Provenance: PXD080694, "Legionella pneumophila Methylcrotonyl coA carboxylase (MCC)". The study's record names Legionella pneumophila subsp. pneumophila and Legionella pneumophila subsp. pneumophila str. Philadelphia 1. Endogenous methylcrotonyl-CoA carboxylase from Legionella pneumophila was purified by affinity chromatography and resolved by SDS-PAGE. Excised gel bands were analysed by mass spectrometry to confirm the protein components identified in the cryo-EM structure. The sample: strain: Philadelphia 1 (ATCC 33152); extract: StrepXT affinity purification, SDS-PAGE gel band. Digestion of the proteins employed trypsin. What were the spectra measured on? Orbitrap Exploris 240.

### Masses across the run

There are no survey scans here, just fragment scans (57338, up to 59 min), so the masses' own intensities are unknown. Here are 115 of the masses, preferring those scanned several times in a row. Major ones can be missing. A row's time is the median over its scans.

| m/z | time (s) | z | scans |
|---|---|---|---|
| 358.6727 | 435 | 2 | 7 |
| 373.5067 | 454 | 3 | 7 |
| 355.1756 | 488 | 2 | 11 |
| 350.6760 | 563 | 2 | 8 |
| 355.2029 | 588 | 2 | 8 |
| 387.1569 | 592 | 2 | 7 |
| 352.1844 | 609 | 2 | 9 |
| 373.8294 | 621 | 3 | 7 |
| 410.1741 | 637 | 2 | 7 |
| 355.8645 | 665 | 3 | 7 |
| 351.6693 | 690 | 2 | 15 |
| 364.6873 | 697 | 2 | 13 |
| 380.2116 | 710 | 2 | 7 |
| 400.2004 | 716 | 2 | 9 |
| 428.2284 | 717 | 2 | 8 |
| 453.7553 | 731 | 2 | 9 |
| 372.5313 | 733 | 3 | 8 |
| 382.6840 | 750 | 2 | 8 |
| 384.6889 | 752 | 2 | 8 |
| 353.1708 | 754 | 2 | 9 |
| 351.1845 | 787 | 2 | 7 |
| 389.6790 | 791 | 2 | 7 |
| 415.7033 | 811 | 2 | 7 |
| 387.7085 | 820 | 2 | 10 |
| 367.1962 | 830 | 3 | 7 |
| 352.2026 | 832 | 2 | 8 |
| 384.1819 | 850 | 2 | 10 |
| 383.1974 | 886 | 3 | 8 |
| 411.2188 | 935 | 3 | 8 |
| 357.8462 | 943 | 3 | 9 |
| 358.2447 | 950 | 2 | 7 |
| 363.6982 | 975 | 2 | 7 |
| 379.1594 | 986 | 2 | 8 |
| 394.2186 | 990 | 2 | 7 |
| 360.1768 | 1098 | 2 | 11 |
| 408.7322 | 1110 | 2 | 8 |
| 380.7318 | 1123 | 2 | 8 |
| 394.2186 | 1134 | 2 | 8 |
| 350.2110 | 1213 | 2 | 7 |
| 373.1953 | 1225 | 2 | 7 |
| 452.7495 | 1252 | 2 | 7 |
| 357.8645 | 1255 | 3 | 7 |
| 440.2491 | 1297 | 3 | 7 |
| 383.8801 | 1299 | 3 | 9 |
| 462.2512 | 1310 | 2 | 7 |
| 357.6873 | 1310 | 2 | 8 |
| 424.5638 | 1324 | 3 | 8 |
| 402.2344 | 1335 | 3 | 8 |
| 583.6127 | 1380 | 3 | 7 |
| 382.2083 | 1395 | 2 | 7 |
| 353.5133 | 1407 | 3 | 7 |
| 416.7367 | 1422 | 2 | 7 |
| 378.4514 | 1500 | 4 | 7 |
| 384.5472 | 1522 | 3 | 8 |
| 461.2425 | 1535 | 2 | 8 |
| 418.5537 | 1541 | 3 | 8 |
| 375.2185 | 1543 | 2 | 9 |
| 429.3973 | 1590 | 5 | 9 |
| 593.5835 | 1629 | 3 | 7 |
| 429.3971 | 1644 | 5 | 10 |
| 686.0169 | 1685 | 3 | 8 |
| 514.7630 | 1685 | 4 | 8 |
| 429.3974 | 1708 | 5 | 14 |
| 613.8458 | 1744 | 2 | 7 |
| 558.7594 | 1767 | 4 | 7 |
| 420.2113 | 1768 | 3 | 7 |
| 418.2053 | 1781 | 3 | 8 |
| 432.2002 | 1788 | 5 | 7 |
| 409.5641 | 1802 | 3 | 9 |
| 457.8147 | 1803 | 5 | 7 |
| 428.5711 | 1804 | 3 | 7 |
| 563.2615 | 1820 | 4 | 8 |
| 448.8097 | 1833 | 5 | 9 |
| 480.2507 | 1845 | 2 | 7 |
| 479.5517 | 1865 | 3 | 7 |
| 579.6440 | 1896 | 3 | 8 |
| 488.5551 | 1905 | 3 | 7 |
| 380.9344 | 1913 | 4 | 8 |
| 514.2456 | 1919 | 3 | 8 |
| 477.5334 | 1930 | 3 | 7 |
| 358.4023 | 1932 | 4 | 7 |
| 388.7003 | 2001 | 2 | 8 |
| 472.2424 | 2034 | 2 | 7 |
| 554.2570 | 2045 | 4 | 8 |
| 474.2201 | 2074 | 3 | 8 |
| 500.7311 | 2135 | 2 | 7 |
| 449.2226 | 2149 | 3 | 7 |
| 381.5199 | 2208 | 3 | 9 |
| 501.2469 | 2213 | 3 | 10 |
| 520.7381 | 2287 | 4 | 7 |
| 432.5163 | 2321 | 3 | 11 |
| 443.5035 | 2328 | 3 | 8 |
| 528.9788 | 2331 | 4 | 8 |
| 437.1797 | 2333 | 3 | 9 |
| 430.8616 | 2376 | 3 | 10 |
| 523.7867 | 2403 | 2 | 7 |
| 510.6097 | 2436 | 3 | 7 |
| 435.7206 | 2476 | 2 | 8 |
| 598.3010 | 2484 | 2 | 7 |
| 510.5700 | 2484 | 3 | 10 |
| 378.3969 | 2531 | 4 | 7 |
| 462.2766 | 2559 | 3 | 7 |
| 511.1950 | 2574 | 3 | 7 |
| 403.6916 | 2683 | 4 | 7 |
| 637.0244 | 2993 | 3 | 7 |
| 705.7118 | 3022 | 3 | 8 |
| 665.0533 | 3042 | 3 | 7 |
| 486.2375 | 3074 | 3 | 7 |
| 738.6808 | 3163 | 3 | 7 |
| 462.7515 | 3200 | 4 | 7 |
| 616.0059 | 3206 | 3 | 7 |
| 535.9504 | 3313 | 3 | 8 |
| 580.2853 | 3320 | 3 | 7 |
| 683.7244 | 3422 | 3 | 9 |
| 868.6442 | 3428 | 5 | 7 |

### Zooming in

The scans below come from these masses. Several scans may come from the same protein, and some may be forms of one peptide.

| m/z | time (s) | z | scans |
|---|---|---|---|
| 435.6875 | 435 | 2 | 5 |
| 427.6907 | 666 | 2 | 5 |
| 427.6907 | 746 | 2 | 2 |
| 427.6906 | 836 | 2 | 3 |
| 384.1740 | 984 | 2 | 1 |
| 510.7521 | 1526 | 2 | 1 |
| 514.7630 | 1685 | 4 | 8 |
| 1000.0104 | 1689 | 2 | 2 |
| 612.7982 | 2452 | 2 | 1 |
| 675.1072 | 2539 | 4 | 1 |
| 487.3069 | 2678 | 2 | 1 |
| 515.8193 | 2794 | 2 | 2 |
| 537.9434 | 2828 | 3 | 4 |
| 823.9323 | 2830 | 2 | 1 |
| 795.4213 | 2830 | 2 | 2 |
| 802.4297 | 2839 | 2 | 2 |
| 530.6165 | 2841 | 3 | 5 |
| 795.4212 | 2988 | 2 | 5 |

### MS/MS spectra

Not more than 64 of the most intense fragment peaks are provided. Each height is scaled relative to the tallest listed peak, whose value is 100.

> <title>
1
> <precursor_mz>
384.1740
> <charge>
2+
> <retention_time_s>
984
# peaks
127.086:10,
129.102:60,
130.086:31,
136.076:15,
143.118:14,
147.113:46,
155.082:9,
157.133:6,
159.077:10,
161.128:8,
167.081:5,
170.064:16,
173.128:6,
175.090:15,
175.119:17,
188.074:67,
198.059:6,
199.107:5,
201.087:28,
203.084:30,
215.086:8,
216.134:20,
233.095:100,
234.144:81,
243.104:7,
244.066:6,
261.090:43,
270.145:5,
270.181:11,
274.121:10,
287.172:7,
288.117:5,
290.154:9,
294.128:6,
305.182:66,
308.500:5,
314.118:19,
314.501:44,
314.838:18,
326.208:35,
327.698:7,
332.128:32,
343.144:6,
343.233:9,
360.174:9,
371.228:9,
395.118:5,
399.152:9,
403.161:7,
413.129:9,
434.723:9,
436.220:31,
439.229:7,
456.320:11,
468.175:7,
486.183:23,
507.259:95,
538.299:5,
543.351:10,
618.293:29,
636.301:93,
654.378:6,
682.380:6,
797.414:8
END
Possible sequences:
1) MEAMASK [0.99]
Peak labels: {"y1-H2O": 129.10, "y1-NH3": 130.09, "y1": 147.11, "int. AS": 159.08, "int. AM-CO": 175.09, "int. EA": 201.09, "int. AM": 203.08, "y2-H2O": 216.13, "a2": 233.10, "y2": 234.14, "b2": 261.09, "int. AMA": 274.12, "y3-H2O": 287.17, "y3": 305.18, "b3-H2O": 314.12, "b3": 332.13, "int. EAMA": 403.16, "y4": 436.22, "y5": 507.26, "y6-H2O": 618.29, "y6": 636.30}

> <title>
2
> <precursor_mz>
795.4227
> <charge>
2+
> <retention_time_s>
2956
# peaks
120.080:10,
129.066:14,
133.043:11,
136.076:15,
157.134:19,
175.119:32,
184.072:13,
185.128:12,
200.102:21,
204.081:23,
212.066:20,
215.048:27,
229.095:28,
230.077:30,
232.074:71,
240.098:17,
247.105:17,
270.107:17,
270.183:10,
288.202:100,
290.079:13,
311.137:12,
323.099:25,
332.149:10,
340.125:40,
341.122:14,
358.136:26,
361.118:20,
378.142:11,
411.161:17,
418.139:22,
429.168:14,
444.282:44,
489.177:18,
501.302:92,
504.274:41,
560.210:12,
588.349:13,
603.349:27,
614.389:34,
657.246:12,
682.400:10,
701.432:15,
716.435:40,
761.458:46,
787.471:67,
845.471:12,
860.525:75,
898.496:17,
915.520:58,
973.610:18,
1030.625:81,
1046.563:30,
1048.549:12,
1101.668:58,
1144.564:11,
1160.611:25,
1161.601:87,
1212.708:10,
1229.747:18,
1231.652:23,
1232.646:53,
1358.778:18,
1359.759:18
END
Possible sequences:
1) AC[Carbamidomethyl]EQAGIVFIGPSIK [0.99]
Peak labels: {"imm F": 120.08, "imm C(cam)": 133.04, "a2": 204.08, "b2": 232.07, "int. GIV": 270.18, "b3": 361.12, "int. C[Carbamidomethyl]EQ": 418.14, "y4": 444.28, "b4": 489.18, "y5": 501.30, "b5": 560.21, "y6": 614.39, "y7": 761.46, "y8": 860.53, "y9": 973.61, "y10": 1030.63, "y11": 1101.67, "y12-NH3": 1212.71, "y13": 1358.78}

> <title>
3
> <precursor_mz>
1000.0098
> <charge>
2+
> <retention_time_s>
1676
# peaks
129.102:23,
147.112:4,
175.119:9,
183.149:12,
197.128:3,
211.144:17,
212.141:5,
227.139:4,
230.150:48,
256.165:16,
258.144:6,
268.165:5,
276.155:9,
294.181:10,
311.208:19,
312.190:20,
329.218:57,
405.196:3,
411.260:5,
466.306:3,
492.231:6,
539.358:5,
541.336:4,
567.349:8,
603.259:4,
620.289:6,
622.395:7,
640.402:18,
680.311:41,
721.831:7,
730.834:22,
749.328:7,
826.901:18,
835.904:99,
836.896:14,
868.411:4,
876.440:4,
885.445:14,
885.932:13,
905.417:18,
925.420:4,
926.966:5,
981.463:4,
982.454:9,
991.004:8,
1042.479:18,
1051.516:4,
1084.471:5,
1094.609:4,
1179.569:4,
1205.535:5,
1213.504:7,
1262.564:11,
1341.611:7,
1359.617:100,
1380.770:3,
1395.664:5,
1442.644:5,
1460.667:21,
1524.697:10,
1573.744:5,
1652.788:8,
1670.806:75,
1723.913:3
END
Possible sequences:
1) TKVPLTPGYHGVEQSEEK [0.99]
Peak labels: {"y1-H2O": 129.10, "y1": 147.11, "int. PL-CO": 183.15, "int. VP": 197.13, "int. PL": 211.14, "b2-H2O": 212.14, "b2": 230.15, "y2-H2O": 258.14, "y2": 276.16, "b3-H2O": 311.21, "b3-NH3": 312.19, "b3": 329.22, "y3": 405.20, "int. VPLT": 411.26, "y4": 492.23, "b5": 539.36, "y5-NH3": 603.26, "y5": 620.29, "b6-H2O": 622.40, "b6": 640.40, "y12++": 680.31, "y13-H2O++": 721.83, "y13++": 730.83, "y6": 749.33, "y15-H2O++": 826.90, "y15++": 835.90, "y16-H2O++": 876.44, "y16++": 885.45, "y8": 905.42, "b17++": 926.97, "prec-H2O++": 991.00, "y9": 1042.48, "b10": 1094.61, "y10": 1205.54, "y11": 1262.56, "y12-H2O": 1341.61, "y12": 1359.62, "y13-H2O": 1442.64, "y13": 1460.67, "y14": 1573.74, "y15-H2O": 1652.79, "y15": 1670.81}

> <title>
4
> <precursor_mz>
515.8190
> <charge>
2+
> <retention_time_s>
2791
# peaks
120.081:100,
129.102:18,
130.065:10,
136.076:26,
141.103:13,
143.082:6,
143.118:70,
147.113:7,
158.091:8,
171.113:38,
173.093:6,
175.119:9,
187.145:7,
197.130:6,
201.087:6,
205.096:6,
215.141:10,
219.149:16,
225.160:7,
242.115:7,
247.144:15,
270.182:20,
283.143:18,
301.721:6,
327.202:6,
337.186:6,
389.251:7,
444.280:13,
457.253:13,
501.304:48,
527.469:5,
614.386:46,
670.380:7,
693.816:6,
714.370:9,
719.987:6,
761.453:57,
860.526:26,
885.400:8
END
Compared with scan 2, the neutral mass is about 559.21 Da lighter. Shared peaks include that scan's y4, y5, y6, y7 and y8.
Possible sequences:
1) GIVFIGPSIK [0.99]
Peak labels: {"imm F": 120.08, "y1-H2O": 129.10, "a2": 143.12, "y1": 147.11, "b2": 171.11, "int. VF-CO": 219.15, "int. GPS": 242.12, "int. VF": 247.14, "b3": 270.18, "y4": 444.28, "y5": 501.30, "y6": 614.39, "y7": 761.45, "y8": 860.53}

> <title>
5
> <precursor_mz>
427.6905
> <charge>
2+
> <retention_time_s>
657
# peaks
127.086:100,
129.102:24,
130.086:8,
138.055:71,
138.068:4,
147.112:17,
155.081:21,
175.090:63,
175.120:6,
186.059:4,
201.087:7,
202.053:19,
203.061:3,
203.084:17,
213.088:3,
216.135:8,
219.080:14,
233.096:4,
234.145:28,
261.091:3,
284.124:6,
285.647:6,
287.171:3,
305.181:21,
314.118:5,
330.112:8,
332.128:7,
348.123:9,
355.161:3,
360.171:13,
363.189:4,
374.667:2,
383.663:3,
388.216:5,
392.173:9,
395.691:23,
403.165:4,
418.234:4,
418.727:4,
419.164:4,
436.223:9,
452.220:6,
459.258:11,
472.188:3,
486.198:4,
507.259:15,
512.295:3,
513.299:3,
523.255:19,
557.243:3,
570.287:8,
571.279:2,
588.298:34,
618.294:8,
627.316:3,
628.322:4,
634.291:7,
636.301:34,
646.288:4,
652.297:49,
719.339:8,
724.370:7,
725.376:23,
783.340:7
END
Relative to scan 1, this peptide measures about 87.03 Da heavier. Shared peaks include scan 1's y1, y2, y3, y4, y5 and y6. Moved by the same mass: that scan's b2 to 348.12 (b3 here), b3 to 419.16 (b4 here).
Possible sequences:
1) AM[Oxidation]EAMASK [0.75]
2) AMEAM[Oxidation]ASK [0.25]
Peak labels (top candidate): {"y1-H2O": 129.10, "y1-NH3": 130.09, "y1": 147.11, "b2-CH4SO": 155.08, "y2-H2O": 216.14, "b2": 219.08, "y2": 234.15, "b3-CH4SO": 284.12, "y3-H2O": 287.17, "y3": 305.18, "int. EAM-H2O": 314.12, "b3-H2O": 330.11, "int. EAM": 332.13, "b3": 348.12, "b4-CH4SO": 355.16, "y7-CH4SO++": 360.17, "y7-NH3++": 383.66, "y7++": 392.17, "prec-CH4SO++": 395.69, "int. EAMA": 403.17, "b4": 419.16, "y4": 436.22, "y5": 507.26, "y6-H2O": 618.29, "y6": 636.30, "y7-CH4SO": 719.34, "y7": 783.34}

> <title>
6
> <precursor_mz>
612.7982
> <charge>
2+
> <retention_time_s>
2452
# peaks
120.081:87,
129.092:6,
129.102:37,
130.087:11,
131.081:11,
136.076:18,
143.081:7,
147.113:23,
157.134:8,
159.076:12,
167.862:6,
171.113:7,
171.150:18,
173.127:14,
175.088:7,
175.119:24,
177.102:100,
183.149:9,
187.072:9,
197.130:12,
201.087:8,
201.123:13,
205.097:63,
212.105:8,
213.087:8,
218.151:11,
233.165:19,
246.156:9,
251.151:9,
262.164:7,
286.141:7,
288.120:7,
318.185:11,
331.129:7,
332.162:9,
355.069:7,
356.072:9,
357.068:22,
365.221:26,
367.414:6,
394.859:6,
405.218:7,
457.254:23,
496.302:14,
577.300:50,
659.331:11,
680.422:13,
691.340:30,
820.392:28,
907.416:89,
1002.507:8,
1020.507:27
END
Possible sequences:
1) GFLSENPDFAK [0.99]
Peak labels: {"imm F": 120.08, "y1-H2O": 129.10, "y1-NH3": 130.09, "y1": 147.11, "a2": 177.10, "y2-NH3": 201.12, "b2": 205.10, "int. NP": 212.11, "int. PD": 213.09, "y2": 218.15, "b3": 318.19, "int. SEN": 331.13, "y3": 365.22, "b4": 405.22, "y5": 577.30, "y6": 691.34, "y7": 820.39, "y8": 907.42, "y9-H2O": 1002.51, "y9": 1020.51}

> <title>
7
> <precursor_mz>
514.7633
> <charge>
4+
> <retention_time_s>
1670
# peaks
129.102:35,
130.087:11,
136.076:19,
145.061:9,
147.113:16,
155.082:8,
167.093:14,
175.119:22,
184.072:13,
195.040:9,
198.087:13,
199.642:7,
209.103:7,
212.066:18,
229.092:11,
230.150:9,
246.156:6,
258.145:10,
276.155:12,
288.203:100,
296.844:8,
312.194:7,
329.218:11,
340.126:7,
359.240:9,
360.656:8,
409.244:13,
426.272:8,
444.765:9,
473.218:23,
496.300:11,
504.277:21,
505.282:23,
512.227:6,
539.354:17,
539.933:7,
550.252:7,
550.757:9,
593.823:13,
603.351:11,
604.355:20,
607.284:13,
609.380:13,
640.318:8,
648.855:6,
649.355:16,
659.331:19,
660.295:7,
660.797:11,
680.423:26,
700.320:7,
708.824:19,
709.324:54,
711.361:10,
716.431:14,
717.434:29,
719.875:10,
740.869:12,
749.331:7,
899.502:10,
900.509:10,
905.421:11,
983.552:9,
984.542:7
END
Relative to scan 3, this peptide measures about 57.02 Da heavier. Shared peaks include that scan's b2, b3, b5, y1, y2, y6 and y8. Moved by the same mass, divided by the ion's charge: that scan's y12++ to 708.82.
Possible sequences:
1) TKVPLTPGYH[Carbamidomethyl]GVEQSEEK [0.70]
Peak labels: {"y1-H2O": 129.10, "y1-NH3": 130.09, "imm Y": 136.08, "y1": 147.11, "b2": 230.15, "y2-H2O": 258.15, "y2": 276.16, "b3-NH3": 312.19, "b3": 329.22, "b4-NH3": 409.24, "b4": 426.27, "int. PGYH[Carbamidomethyl]": 512.23, "b5": 539.35, "y9++": 550.25, "y11++": 660.30, "y11++ iso1": 660.80, "y12++": 708.82, "y6": 749.33, "y8": 905.42}

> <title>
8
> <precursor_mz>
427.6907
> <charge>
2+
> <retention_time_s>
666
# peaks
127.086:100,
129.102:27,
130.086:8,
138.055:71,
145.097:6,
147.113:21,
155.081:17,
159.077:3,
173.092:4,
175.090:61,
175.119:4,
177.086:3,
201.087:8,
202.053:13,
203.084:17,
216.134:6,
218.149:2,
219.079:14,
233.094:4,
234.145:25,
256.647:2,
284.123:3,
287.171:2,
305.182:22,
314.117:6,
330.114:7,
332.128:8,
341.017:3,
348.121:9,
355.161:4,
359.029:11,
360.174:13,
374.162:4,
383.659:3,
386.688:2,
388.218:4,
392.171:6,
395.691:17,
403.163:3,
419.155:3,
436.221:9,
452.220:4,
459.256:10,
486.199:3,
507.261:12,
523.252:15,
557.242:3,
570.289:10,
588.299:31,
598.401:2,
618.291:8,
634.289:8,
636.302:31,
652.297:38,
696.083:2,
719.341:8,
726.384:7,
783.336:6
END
Compared with scan 1, the neutral mass is about 87.03 Da heavier. The peaks in common include scan 1's y1, y2, y3, y4, y5 and y6. Moved by the same mass: that scan's b2 to 348.12 (b3 here), b3 to 419.16 (b4 here).
Possible sequences:
1) AM[Oxidation]EAMASK [0.75]
2) AMEAM[Oxidation]ASK [0.25]
Peak labels (top candidate): {"y1-H2O": 129.10, "y1-NH3": 130.09, "y1": 147.11, "b2-CH4SO": 155.08, "y2-H2O": 216.13, "b2": 219.08, "y2": 234.15, "b3-CH4SO": 284.12, "y3-H2O": 287.17, "y3": 305.18, "int. EAM-H2O": 314.12, "b3-H2O": 330.11, "int. EAM": 332.13, "b3": 348.12, "b4-CH4SO": 355.16, "y7-CH4SO++": 360.17, "y7-NH3++": 383.66, "y7++": 392.17, "prec-CH4SO++": 395.69, "int. EAMA": 403.16, "b4": 419.16, "y4": 436.22, "b5-CH4SO": 486.20, "y5": 507.26, "b6-CH4SO": 557.24, "y6-H2O": 618.29, "y6": 636.30, "y7-CH4SO": 719.34, "y7": 783.34}

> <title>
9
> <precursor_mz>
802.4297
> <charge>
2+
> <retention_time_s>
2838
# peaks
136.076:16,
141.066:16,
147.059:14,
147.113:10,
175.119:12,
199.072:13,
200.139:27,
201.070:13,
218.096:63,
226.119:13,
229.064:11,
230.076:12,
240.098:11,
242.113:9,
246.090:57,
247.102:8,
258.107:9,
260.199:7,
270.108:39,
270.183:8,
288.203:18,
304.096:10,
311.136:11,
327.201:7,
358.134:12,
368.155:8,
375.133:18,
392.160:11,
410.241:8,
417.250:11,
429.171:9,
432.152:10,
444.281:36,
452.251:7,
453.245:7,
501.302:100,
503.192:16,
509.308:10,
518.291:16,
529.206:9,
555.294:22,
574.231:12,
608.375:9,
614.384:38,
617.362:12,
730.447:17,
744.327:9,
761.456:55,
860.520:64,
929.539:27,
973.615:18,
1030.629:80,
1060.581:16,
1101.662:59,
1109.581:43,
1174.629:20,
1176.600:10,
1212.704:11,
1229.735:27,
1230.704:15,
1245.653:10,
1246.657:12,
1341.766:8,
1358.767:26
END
Compared with scan 2, this peptide measures about 14.01 Da heavier. Shared peaks include that scan's y5, y6, y7, y8, y9, y10, y11 and y13. Moved by the same mass: that scan's b2 to 246.09, b3 to 375.13, b4 to 503.19, b5 to 574.23.
Possible sequences:
1) AC[Propionamide]EQAGIVFIGPSIK [0.75]
Peak labels: {"y1": 147.11, "a2": 218.10, "int. EQ-H2O": 240.10, "int. GPS": 242.11, "b2": 246.09, "int. EQ": 258.11, "y2": 260.20, "int. GIV": 270.18, "int. C[Propionamide]E": 304.10, "b3": 375.13, "int. GIVF": 417.25, "int. C[Propionamide]EQ": 432.15, "y4": 444.28, "y5": 501.30, "b4": 503.19, "b5": 574.23, "y6": 614.38, "b7": 744.33, "y7": 761.46, "y8": 860.52, "y9": 973.62, "y10": 1030.63, "y11": 1101.66, "y12-NH3": 1212.70, "y12": 1229.74, "y13": 1358.77}

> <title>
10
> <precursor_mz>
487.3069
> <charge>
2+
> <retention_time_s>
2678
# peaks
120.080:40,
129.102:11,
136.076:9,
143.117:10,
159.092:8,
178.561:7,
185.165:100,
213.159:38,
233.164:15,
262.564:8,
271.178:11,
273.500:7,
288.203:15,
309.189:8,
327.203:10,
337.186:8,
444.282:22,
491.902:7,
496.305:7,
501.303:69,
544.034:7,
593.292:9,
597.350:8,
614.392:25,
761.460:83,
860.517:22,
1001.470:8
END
Against scan 4, the neutral mass is about 57.02 Da lighter. Recurring here: scan 4's y4, y5, y6, y7 and y8. Shifted by that mass: scan 4's b3 to 213.16 (b2 here).
Possible sequences:
1) IVFIGPSIK [0.99]
Peak labels: {"imm F": 120.08, "y1-H2O": 129.10, "a2": 185.17, "b2": 213.16, "y4": 444.28, "y5": 501.30, "y6-NH3": 597.35, "y6": 614.39, "y7": 761.46, "y8": 860.52}

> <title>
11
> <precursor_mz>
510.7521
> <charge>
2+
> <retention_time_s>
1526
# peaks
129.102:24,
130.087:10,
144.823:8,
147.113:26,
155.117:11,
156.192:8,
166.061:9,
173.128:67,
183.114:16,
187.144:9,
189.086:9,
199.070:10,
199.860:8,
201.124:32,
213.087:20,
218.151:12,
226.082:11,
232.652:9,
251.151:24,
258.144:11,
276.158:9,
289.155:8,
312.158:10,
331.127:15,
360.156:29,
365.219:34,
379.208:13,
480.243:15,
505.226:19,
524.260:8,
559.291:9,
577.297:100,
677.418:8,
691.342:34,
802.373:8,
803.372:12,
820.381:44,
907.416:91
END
Relative to scan 6, this peptide measures about 204.09 Da lighter. The peaks in common include that scan's y1, y2, y3, y5, y6, y7 and y8. Shifted by that mass: that scan's b4 to 201.12 (b2 here).
Possible sequences:
1) LSENPDFAK [0.99]
Peak labels: {"y1-H2O": 129.10, "y1-NH3": 130.09, "y1": 147.11, "a2": 173.13, "b2-H2O": 183.11, "b2": 201.12, "int. PD": 213.09, "y2": 218.15, "y5++": 289.16, "b3-H2O": 312.16, "int. SEN": 331.13, "int. PDF": 360.16, "y3": 365.22, "y4": 480.24, "y5-H2O": 559.29, "y5": 577.30, "y6": 691.34, "y7-H2O": 802.37, "y7": 820.38, "y8": 907.42}

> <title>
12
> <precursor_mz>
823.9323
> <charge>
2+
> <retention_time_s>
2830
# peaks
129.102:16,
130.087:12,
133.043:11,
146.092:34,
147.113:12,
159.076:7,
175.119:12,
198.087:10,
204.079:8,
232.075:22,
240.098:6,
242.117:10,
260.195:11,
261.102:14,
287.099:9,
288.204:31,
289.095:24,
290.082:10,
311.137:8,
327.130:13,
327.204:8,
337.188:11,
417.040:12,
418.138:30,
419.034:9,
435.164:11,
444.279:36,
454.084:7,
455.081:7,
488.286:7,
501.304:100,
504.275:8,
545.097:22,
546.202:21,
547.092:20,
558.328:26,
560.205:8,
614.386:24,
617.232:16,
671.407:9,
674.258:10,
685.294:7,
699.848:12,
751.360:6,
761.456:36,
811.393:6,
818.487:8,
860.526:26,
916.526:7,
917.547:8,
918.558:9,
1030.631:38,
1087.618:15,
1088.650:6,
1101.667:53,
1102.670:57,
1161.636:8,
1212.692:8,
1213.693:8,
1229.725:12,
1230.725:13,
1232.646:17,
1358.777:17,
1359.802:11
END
Against scan 2, the neutral mass is about 57.02 Da heavier. Recurring here: that scan's y4, y5, y6, y7, y8, y10, y11 and y13. Moved by the same mass: scan 2's b2 to 289.10, b3 to 418.14, b4 to 546.20, b5 to 617.23.
Possible sequences:
1) [Carbamidomethyl]-AC[Carbamidomethyl]EQAGIVFIGPSIK [0.85]
Peak labels: {"y1-H2O": 129.10, "y1-NH3": 130.09, "imm C(cam)": 133.04, "y1": 147.11, "y2": 260.20, "a2": 261.10, "b2": 289.10, "int. C[Carbamidomethyl]E": 290.08, "b3": 418.14, "y4": 444.28, "y5": 501.30, "b4": 546.20, "y6": 614.39, "b5": 617.23, "b6": 674.26, "y7": 761.46, "y8": 860.53, "y10": 1030.63, "y11": 1101.67, "y11 iso1": 1102.67, "y12-NH3": 1212.69, "y12-NH3 iso1": 1213.69, "y12": 1229.73, "y12 iso1": 1230.73, "y13": 1358.78}

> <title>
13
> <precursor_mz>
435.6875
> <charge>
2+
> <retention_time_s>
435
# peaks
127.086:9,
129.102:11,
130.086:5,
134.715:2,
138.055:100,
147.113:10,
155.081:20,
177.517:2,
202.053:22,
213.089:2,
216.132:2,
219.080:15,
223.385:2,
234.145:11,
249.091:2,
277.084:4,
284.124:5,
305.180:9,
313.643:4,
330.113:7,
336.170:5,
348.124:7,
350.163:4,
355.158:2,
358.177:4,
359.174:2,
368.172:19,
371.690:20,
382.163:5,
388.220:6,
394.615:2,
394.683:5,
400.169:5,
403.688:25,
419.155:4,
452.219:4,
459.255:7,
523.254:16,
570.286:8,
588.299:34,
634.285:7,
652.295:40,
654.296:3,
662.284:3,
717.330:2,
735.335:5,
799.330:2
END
Against scan 1, this peptide measures about 103.03 Da heavier. Recurring here: scan 1's y1, y2 and y3.
Possible sequences:
1) AM[Oxidation]EAM[Oxidation]ASK [0.99]
Peak labels: {"y1-H2O": 129.10, "y1-NH3": 130.09, "y1": 147.11, "b2-CH4SO": 155.08, "y2-H2O": 216.13, "b2": 219.08, "y2": 234.15, "b3-CH4SO": 284.12, "y3": 305.18, "b3-H2O": 330.11, "b3": 348.12, "b4-CH4SO": 355.16, "y7-CH4SO++": 368.17, "y4-CH4SO": 388.22, "y7++": 400.17, "prec-CH4SO++": 403.69, "b4": 419.16, "y4": 452.22, "y5-CH4SO": 459.26, "y5": 523.25, "y6-CH4SO": 588.30, "y6-H2O": 634.29, "y6": 652.30, "y7-CH4SO": 735.34, "y7": 799.33}

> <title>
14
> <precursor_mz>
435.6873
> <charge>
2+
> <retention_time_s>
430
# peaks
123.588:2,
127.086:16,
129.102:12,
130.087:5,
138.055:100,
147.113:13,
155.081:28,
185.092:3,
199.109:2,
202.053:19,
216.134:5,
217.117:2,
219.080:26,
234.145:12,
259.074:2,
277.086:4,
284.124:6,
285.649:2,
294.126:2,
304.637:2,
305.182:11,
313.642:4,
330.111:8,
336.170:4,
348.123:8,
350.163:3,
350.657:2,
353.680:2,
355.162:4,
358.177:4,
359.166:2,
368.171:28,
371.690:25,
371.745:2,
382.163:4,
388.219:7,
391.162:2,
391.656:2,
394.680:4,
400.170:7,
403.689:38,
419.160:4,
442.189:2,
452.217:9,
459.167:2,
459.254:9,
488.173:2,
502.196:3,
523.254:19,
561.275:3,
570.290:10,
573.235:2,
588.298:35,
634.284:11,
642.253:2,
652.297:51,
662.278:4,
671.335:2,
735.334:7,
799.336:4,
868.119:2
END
Same precursor as scan 13 and at about the same time. Shared peaks include that scan's y1, y2, y3, y4, y5, y6, y7 and y7++.
Possible sequences:
1) AM[Oxidation]EAM[Oxidation]ASK [0.99]
Peak labels: {"y1-H2O": 129.10, "y1-NH3": 130.09, "y1": 147.11, "b2-CH4SO": 155.08, "y2-H2O": 216.13, "y2-NH3": 217.12, "b2": 219.08, "y2": 234.15, "b3-CH4SO": 284.12, "y3": 305.18, "b3-H2O": 330.11, "b3": 348.12, "b4-CH4SO": 355.16, "y7-CH4SO++": 368.17, "y4-CH4SO": 388.22, "y7-H2O++": 391.16, "y7-NH3++": 391.66, "y7++": 400.17, "prec-CH4SO++": 403.69, "b4": 419.16, "y4": 452.22, "y5-CH4SO": 459.25, "b5-CH4SO": 502.20, "y5": 523.25, "b6-CH4SO": 573.24, "y6-CH4SO": 588.30, "y6-H2O": 634.28, "y6": 652.30, "y7-CH4SO": 735.33, "y7": 799.34}

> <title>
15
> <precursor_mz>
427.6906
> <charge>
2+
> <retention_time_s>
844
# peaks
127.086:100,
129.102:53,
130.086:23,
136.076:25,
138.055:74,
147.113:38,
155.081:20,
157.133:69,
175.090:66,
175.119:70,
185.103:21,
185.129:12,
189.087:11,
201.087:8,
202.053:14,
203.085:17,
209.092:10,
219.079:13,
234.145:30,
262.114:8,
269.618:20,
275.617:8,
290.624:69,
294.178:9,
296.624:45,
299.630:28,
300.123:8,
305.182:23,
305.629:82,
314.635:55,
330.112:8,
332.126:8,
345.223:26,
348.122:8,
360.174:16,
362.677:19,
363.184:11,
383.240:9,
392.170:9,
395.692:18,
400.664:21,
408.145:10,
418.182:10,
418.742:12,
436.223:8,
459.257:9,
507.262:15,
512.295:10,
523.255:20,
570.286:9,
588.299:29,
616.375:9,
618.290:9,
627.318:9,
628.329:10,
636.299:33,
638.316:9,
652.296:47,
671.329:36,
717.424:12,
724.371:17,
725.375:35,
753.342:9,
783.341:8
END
Relative to scan 14, this peptide measures about 15.99 Da lighter. Recurring here: that scan's b2, b3, y1, y2 and y3. Shifted by that mass, divided by the ion's charge: that scan's y4 to 436.22, y5 to 507.26, y6 to 636.30, y7 to 783.34, y7++ to 392.17.
Possible sequences:
1) AM[Oxidation]EAMASK [0.90]
Peak labels: {"y1-H2O": 129.10, "y1-NH3": 130.09, "y1": 147.11, "b2-CH4SO": 155.08, "b2": 219.08, "y2": 234.15, "y3": 305.18, "b3-H2O": 330.11, "b3": 348.12, "y7-CH4SO++": 360.17, "y7++": 392.17, "prec-CH4SO++": 395.69, "y4": 436.22, "y5": 507.26, "y6-H2O": 618.29, "y6": 636.30, "y7": 783.34}

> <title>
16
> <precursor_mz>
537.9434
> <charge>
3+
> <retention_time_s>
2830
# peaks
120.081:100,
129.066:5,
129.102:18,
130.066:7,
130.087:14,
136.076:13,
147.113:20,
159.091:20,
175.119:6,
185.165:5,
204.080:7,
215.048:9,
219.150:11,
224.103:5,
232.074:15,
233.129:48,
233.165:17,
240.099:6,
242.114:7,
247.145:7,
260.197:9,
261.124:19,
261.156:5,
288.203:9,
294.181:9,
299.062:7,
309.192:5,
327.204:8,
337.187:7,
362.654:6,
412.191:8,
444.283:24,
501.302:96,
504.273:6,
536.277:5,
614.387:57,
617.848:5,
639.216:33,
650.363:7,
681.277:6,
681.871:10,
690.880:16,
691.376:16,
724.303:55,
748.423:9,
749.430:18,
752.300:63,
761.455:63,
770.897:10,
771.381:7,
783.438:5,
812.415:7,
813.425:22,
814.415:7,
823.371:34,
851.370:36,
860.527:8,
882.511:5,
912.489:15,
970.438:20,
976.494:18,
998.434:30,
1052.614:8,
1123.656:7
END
Possible sequences: unknown

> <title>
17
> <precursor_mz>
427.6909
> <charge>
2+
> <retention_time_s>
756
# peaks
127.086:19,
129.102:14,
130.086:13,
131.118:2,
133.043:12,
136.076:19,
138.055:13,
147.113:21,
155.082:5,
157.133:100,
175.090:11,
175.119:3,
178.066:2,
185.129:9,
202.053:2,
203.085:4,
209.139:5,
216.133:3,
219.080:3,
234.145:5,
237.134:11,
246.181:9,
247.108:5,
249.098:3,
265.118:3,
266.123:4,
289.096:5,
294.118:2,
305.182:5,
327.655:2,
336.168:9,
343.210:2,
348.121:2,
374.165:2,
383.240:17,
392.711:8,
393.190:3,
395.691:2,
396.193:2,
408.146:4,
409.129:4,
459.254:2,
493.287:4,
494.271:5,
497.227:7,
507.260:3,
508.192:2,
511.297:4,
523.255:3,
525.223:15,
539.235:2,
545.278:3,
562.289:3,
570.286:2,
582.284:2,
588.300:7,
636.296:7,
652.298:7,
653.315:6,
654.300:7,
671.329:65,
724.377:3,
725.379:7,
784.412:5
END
Same precursor as scan 15. Shared peaks include scan 15's b2, b3, y1, y2, y3, y5 and y6.
Possible sequences:
1) AM[Oxidation]EAMASK [0.80]
2) AMEAM[Oxidation]ASK [0.10]
Peak labels (top candidate): {"y1-H2O": 129.10, "y1-NH3": 130.09, "y1": 147.11, "b2-CH4SO": 155.08, "y2-H2O": 216.13, "b2": 219.08, "y2": 234.15, "y3": 305.18, "b3": 348.12, "prec-CH4SO++": 395.69, "y5": 507.26, "y6": 636.30}

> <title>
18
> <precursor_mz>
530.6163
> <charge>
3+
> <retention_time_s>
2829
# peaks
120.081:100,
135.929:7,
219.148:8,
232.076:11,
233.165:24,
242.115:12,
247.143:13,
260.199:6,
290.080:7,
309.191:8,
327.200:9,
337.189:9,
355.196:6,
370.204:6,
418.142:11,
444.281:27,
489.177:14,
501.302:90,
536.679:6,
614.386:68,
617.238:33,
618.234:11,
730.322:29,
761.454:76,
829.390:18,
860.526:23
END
Same neutral mass as scan 2, at another charge, but 2 min earlier. Recurring here: scan 2's b2, b4, y4, y5, y6, y7 and y8.
Possible sequences:
1) AC[Carbamidomethyl]EQAGIVFIGPSIK [0.99]
Peak labels: {"imm F": 120.08, "int. VF-CO": 219.15, "b2": 232.08, "int. GPS": 242.12, "int. VF": 247.14, "y2": 260.20, "int. C[Carbamidomethyl]E": 290.08, "int. IGPS": 355.20, "int. C[Carbamidomethyl]EQ": 418.14, "y4": 444.28, "b4": 489.18, "y5": 501.30, "y6": 614.39, "b6": 617.24, "b7": 730.32, "y7": 761.45, "b8": 829.39, "y8": 860.53}

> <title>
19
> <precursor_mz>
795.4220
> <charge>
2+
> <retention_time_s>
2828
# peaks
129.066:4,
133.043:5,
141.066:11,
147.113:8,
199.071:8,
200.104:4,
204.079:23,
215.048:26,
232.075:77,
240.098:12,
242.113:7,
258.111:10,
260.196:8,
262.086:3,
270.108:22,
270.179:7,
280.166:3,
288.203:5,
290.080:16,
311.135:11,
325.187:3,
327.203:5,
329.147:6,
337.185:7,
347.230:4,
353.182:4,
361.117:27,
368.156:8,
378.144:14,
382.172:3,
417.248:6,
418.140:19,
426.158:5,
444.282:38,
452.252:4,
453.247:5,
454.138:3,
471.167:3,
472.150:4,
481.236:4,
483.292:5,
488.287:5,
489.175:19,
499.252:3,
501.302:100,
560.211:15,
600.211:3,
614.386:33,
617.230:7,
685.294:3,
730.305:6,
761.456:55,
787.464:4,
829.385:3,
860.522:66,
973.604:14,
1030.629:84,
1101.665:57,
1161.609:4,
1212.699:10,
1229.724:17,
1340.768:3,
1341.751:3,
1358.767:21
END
The same precursor as scan 2, but 2 min earlier. Shared peaks include scan 2's y5, y6, y7, y8, y9, y10, y11 and y13.
Possible sequences:
1) AC[Carbamidomethyl]EQAGIVFIGPSIK [0.99]
Peak labels: {"int. AG": 129.07, "imm C(cam)": 133.04, "y1": 147.11, "int. QA": 200.10, "a2": 204.08, "b2": 232.08, "int. GPS": 242.11, "y2": 260.20, "int. C[Carbamidomethyl]E-CO": 262.09, "int. GIV": 270.18, "int. C[Carbamidomethyl]E": 290.08, "int. EQA-H2O": 311.14, "int. EQA": 329.15, "y3": 347.23, "b3": 361.12, "int. GIVF": 417.25, "int. C[Carbamidomethyl]EQ": 418.14, "y4": 444.28, "b4-H2O": 471.17, "b4-NH3": 472.15, "y5-H2O": 483.29, "b4": 489.18, "y5": 501.30, "b5": 560.21, "b6-NH3": 600.21, "y6": 614.39, "b6": 617.23, "y7": 761.46, "b8": 829.39, "y8": 860.52, "y9": 973.60, "y10": 1030.63, "y11": 1101.67, "y12-NH3": 1212.70, "y12": 1229.72, "y13-NH3": 1341.75, "y13": 1358.77}

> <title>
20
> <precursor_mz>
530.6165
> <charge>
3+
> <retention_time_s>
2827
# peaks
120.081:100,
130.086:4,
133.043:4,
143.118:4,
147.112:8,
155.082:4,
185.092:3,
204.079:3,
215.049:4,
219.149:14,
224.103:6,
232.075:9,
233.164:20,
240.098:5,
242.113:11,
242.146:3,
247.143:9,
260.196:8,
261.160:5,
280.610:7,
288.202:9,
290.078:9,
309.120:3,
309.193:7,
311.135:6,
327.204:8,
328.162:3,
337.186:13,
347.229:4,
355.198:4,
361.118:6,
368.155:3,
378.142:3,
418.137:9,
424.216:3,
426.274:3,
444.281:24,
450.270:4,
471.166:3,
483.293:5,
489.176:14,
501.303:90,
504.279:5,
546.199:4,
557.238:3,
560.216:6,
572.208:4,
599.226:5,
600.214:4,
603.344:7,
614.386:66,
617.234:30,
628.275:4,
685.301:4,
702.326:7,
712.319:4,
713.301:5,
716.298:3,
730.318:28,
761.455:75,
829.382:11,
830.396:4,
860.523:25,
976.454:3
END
Same precursor as scan 18 and at about the same time. Recurring here: that scan's b7, b8, y2, y4, y5, y6, y7 and y8.
Possible sequences:
1) AC[Carbamidomethyl]EQAGIVFIGPSIK [0.99]
Peak labels: {"imm F": 120.08, "y1-NH3": 130.09, "imm C(cam)": 133.04, "y1": 147.11, "int. GP": 155.08, "int. PS": 185.09, "a2": 204.08, "int. VF-CO": 219.15, "int. GPS-H2O": 224.10, "b2": 232.08, "int. FI-CO": 233.16, "int. GPS": 242.11, "y5-H2O++": 242.15, "int. VF": 247.14, "y2": 260.20, "int. FI": 261.16, "int. C[Carbamidomethyl]E": 290.08, "y3": 347.23, "int. IGPS": 355.20, "b3": 361.12, "int. C[Carbamidomethyl]EQ": 418.14, "y4-H2O": 426.27, "y4": 444.28, "b4-H2O": 471.17, "y5-H2O": 483.29, "b4": 489.18, "y5": 501.30, "b5": 560.22, "b6-H2O": 599.23, "y6": 614.39, "b6": 617.23, "a7": 702.33, "b7": 730.32, "y7": 761.46, "b8": 829.38, "y8": 860.52, "b9": 976.45}

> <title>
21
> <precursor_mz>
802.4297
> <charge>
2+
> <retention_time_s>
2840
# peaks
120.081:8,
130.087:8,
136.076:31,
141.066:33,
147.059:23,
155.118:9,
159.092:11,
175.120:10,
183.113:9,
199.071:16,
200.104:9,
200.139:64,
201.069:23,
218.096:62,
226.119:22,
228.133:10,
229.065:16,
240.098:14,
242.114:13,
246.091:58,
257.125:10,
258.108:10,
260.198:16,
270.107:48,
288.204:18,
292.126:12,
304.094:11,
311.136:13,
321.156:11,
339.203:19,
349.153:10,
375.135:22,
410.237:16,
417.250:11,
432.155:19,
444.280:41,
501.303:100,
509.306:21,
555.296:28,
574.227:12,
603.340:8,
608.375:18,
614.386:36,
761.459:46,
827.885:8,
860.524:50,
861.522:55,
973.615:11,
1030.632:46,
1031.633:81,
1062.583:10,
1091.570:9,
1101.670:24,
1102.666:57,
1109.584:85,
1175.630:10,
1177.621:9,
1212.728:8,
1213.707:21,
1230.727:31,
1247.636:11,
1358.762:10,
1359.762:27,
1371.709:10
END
Against scan 2, the neutral mass is about 14.01 Da heavier. The peaks in common include scan 2's y5, y6, y7, y8, y9, y10, y11 and y13. Shifted by that mass: that scan's b2 to 246.09, b3 to 375.14, b5 to 574.23.
Possible sequences:
1) AC[Propionamide]EQAGIVFIGPSIK [0.75]
Peak labels: {"imm F": 120.08, "y1-NH3": 130.09, "a2": 218.10, "int. GPS": 242.11, "b2": 246.09, "int. QAG": 257.13, "y2": 260.20, "b3": 375.14, "int. GIVF": 417.25, "int. C[Propionamide]EQ": 432.16, "y4": 444.28, "y5": 501.30, "b5": 574.23, "y6": 614.39, "y7": 761.46, "y8": 860.52, "y9": 973.62, "y10": 1030.63, "y11": 1101.67, "y13": 1358.76}

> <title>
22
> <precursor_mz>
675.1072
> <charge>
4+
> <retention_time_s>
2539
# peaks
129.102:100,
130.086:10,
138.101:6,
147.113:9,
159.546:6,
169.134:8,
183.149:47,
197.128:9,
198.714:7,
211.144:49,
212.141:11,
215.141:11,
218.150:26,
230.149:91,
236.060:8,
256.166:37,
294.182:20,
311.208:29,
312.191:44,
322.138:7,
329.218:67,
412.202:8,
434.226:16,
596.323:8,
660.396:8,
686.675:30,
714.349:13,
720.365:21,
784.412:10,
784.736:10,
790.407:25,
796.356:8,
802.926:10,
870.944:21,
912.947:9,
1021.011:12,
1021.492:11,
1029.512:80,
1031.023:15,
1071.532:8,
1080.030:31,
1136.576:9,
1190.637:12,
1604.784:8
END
Possible sequences:
1) TKVPLTPGYHGVEQSEEK[Carbamidomethyl]LLSEAK [0.45]
2) TKVPLTPGYHGVEQSEE[Carbamidomethyl]KLLSEAK [0.10]
3) TKVPLTPGYHGVEQSE[Carbamidomethyl]EKLLSEAK [0.10]
4) TKVPLTPGYH[Carbamidomethyl]GVEQSEEKLLSEAK [0.05]
Peak labels (top candidate): {"y1-H2O": 129.10, "y1-NH3": 130.09, "y1": 147.11, "int. VP-CO": 169.13, "int. PL-CO": 183.15, "int. VP": 197.13, "int. PL": 211.14, "b2-H2O": 212.14, "int. LT": 215.14, "y2": 218.15, "b2": 230.15, "b3-H2O": 311.21, "b3-NH3": 312.19, "b3": 329.22, "y4": 434.23, "y6": 660.40, "y18+++": 686.68, "y19+++": 720.37, "b21+++": 784.41, "y21+++": 790.41, "y15++": 870.94, "y18-NH3++": 1021.01, "y18++": 1029.51, "y19-NH3++": 1071.53, "y19++": 1080.03, "y20++": 1136.58, "y10": 1190.64}

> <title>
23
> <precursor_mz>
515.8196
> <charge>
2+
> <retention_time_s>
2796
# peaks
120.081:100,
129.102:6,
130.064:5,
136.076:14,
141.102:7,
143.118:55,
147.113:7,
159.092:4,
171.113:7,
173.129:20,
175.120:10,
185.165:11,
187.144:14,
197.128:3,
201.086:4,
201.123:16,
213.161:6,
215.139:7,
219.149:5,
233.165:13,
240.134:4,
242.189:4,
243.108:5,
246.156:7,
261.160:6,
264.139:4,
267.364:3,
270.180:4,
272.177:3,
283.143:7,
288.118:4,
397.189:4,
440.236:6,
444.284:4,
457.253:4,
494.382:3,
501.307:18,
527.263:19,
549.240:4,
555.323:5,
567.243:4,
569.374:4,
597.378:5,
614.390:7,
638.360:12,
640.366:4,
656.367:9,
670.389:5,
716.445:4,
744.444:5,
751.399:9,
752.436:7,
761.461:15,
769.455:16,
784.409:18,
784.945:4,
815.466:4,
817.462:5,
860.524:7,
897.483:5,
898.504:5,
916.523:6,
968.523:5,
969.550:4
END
The same precursor as scan 4 and at about the same time. The peaks in common include scan 4's b2, b3, y1, y4, y5, y6, y7 and y8.
Possible sequences:
1) GIVFIGPSIK [0.85]
Peak labels: {"imm F": 120.08, "y1-H2O": 129.10, "a2": 143.12, "y1": 147.11, "b2": 171.11, "a3": 242.19, "b3": 270.18, "y4": 444.28, "y5": 501.31, "y6": 614.39, "y7": 761.46, "y8": 860.52}

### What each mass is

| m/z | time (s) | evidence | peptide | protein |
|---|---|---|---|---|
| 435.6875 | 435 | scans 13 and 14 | AM[Oxidation]EAM[Oxidation]ASK | Biotin carboxylase (Q5ZUG9) |
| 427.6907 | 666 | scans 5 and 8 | AM[Oxidation]EAMASK (site uncertain) | Biotin carboxylase (Q5ZUG9) |
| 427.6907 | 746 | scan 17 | AM[Oxidation]EAMASK (site uncertain) | Biotin carboxylase (Q5ZUG9) |
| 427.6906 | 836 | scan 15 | AM[Oxidation]EAMASK | Biotin carboxylase (Q5ZUG9) |
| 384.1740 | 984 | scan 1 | MEAMASK | Biotin carboxylase (Q5ZUG9) |
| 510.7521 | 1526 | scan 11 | LSENPDFAK | Biotin carboxylase (Q5ZUG9) |
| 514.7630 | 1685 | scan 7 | TKVPLTPGYH[Carbamidomethyl]GVEQSEEK (uncertain) | Biotin carboxylase (Q5ZUG9), if the peptide is right |
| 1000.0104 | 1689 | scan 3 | TKVPLTPGYHGVEQSEEK | Biotin carboxylase (Q5ZUG9) |
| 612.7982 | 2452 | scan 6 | GFLSENPDFAK | Biotin carboxylase (Q5ZUG9) |
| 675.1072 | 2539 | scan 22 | TKVPLTPGYHGVEQSEEK[Carbamidomethyl]LLSEAK (only a guess) | Biotin carboxylase (Q5ZUG9), if the peptide is right |
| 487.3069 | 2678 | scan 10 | IVFIGPSIK | Biotin carboxylase (Q5ZUG9) |
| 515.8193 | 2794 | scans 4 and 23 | GIVFIGPSIK | Biotin carboxylase (Q5ZUG9) |
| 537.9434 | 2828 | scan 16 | unlabelled | - |
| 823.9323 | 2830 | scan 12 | [Carbamidomethyl]-AC[Carbamidomethyl]EQAGIVFIGPSIK | Biotin carboxylase (Q5ZUG9) |
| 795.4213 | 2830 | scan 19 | AC[Carbamidomethyl]EQAGIVFIGPSIK | Biotin carboxylase (Q5ZUG9) |
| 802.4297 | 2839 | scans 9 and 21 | AC[Propionamide]EQAGIVFIGPSIK (uncertain) | Biotin carboxylase (Q5ZUG9), if the peptide is right |
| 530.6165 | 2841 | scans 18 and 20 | AC[Carbamidomethyl]EQAGIVFIGPSIK | Biotin carboxylase (Q5ZUG9) |
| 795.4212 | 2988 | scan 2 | AC[Carbamidomethyl]EQAGIVFIGPSIK | Biotin carboxylase (Q5ZUG9) |

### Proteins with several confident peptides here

- Scans 1, 2, 3, 4, 5, 6, 8, 10, 11, 12, 13, 14, 15, 17, 18, 19, 20 and 23: 8 peptides of Biotin carboxylase (lpg1829, Q5ZUG9). These scans cover residues 106-139 and 149-166 of its 677 residues. Scans 7, 9, 21 and 22 may belong here too.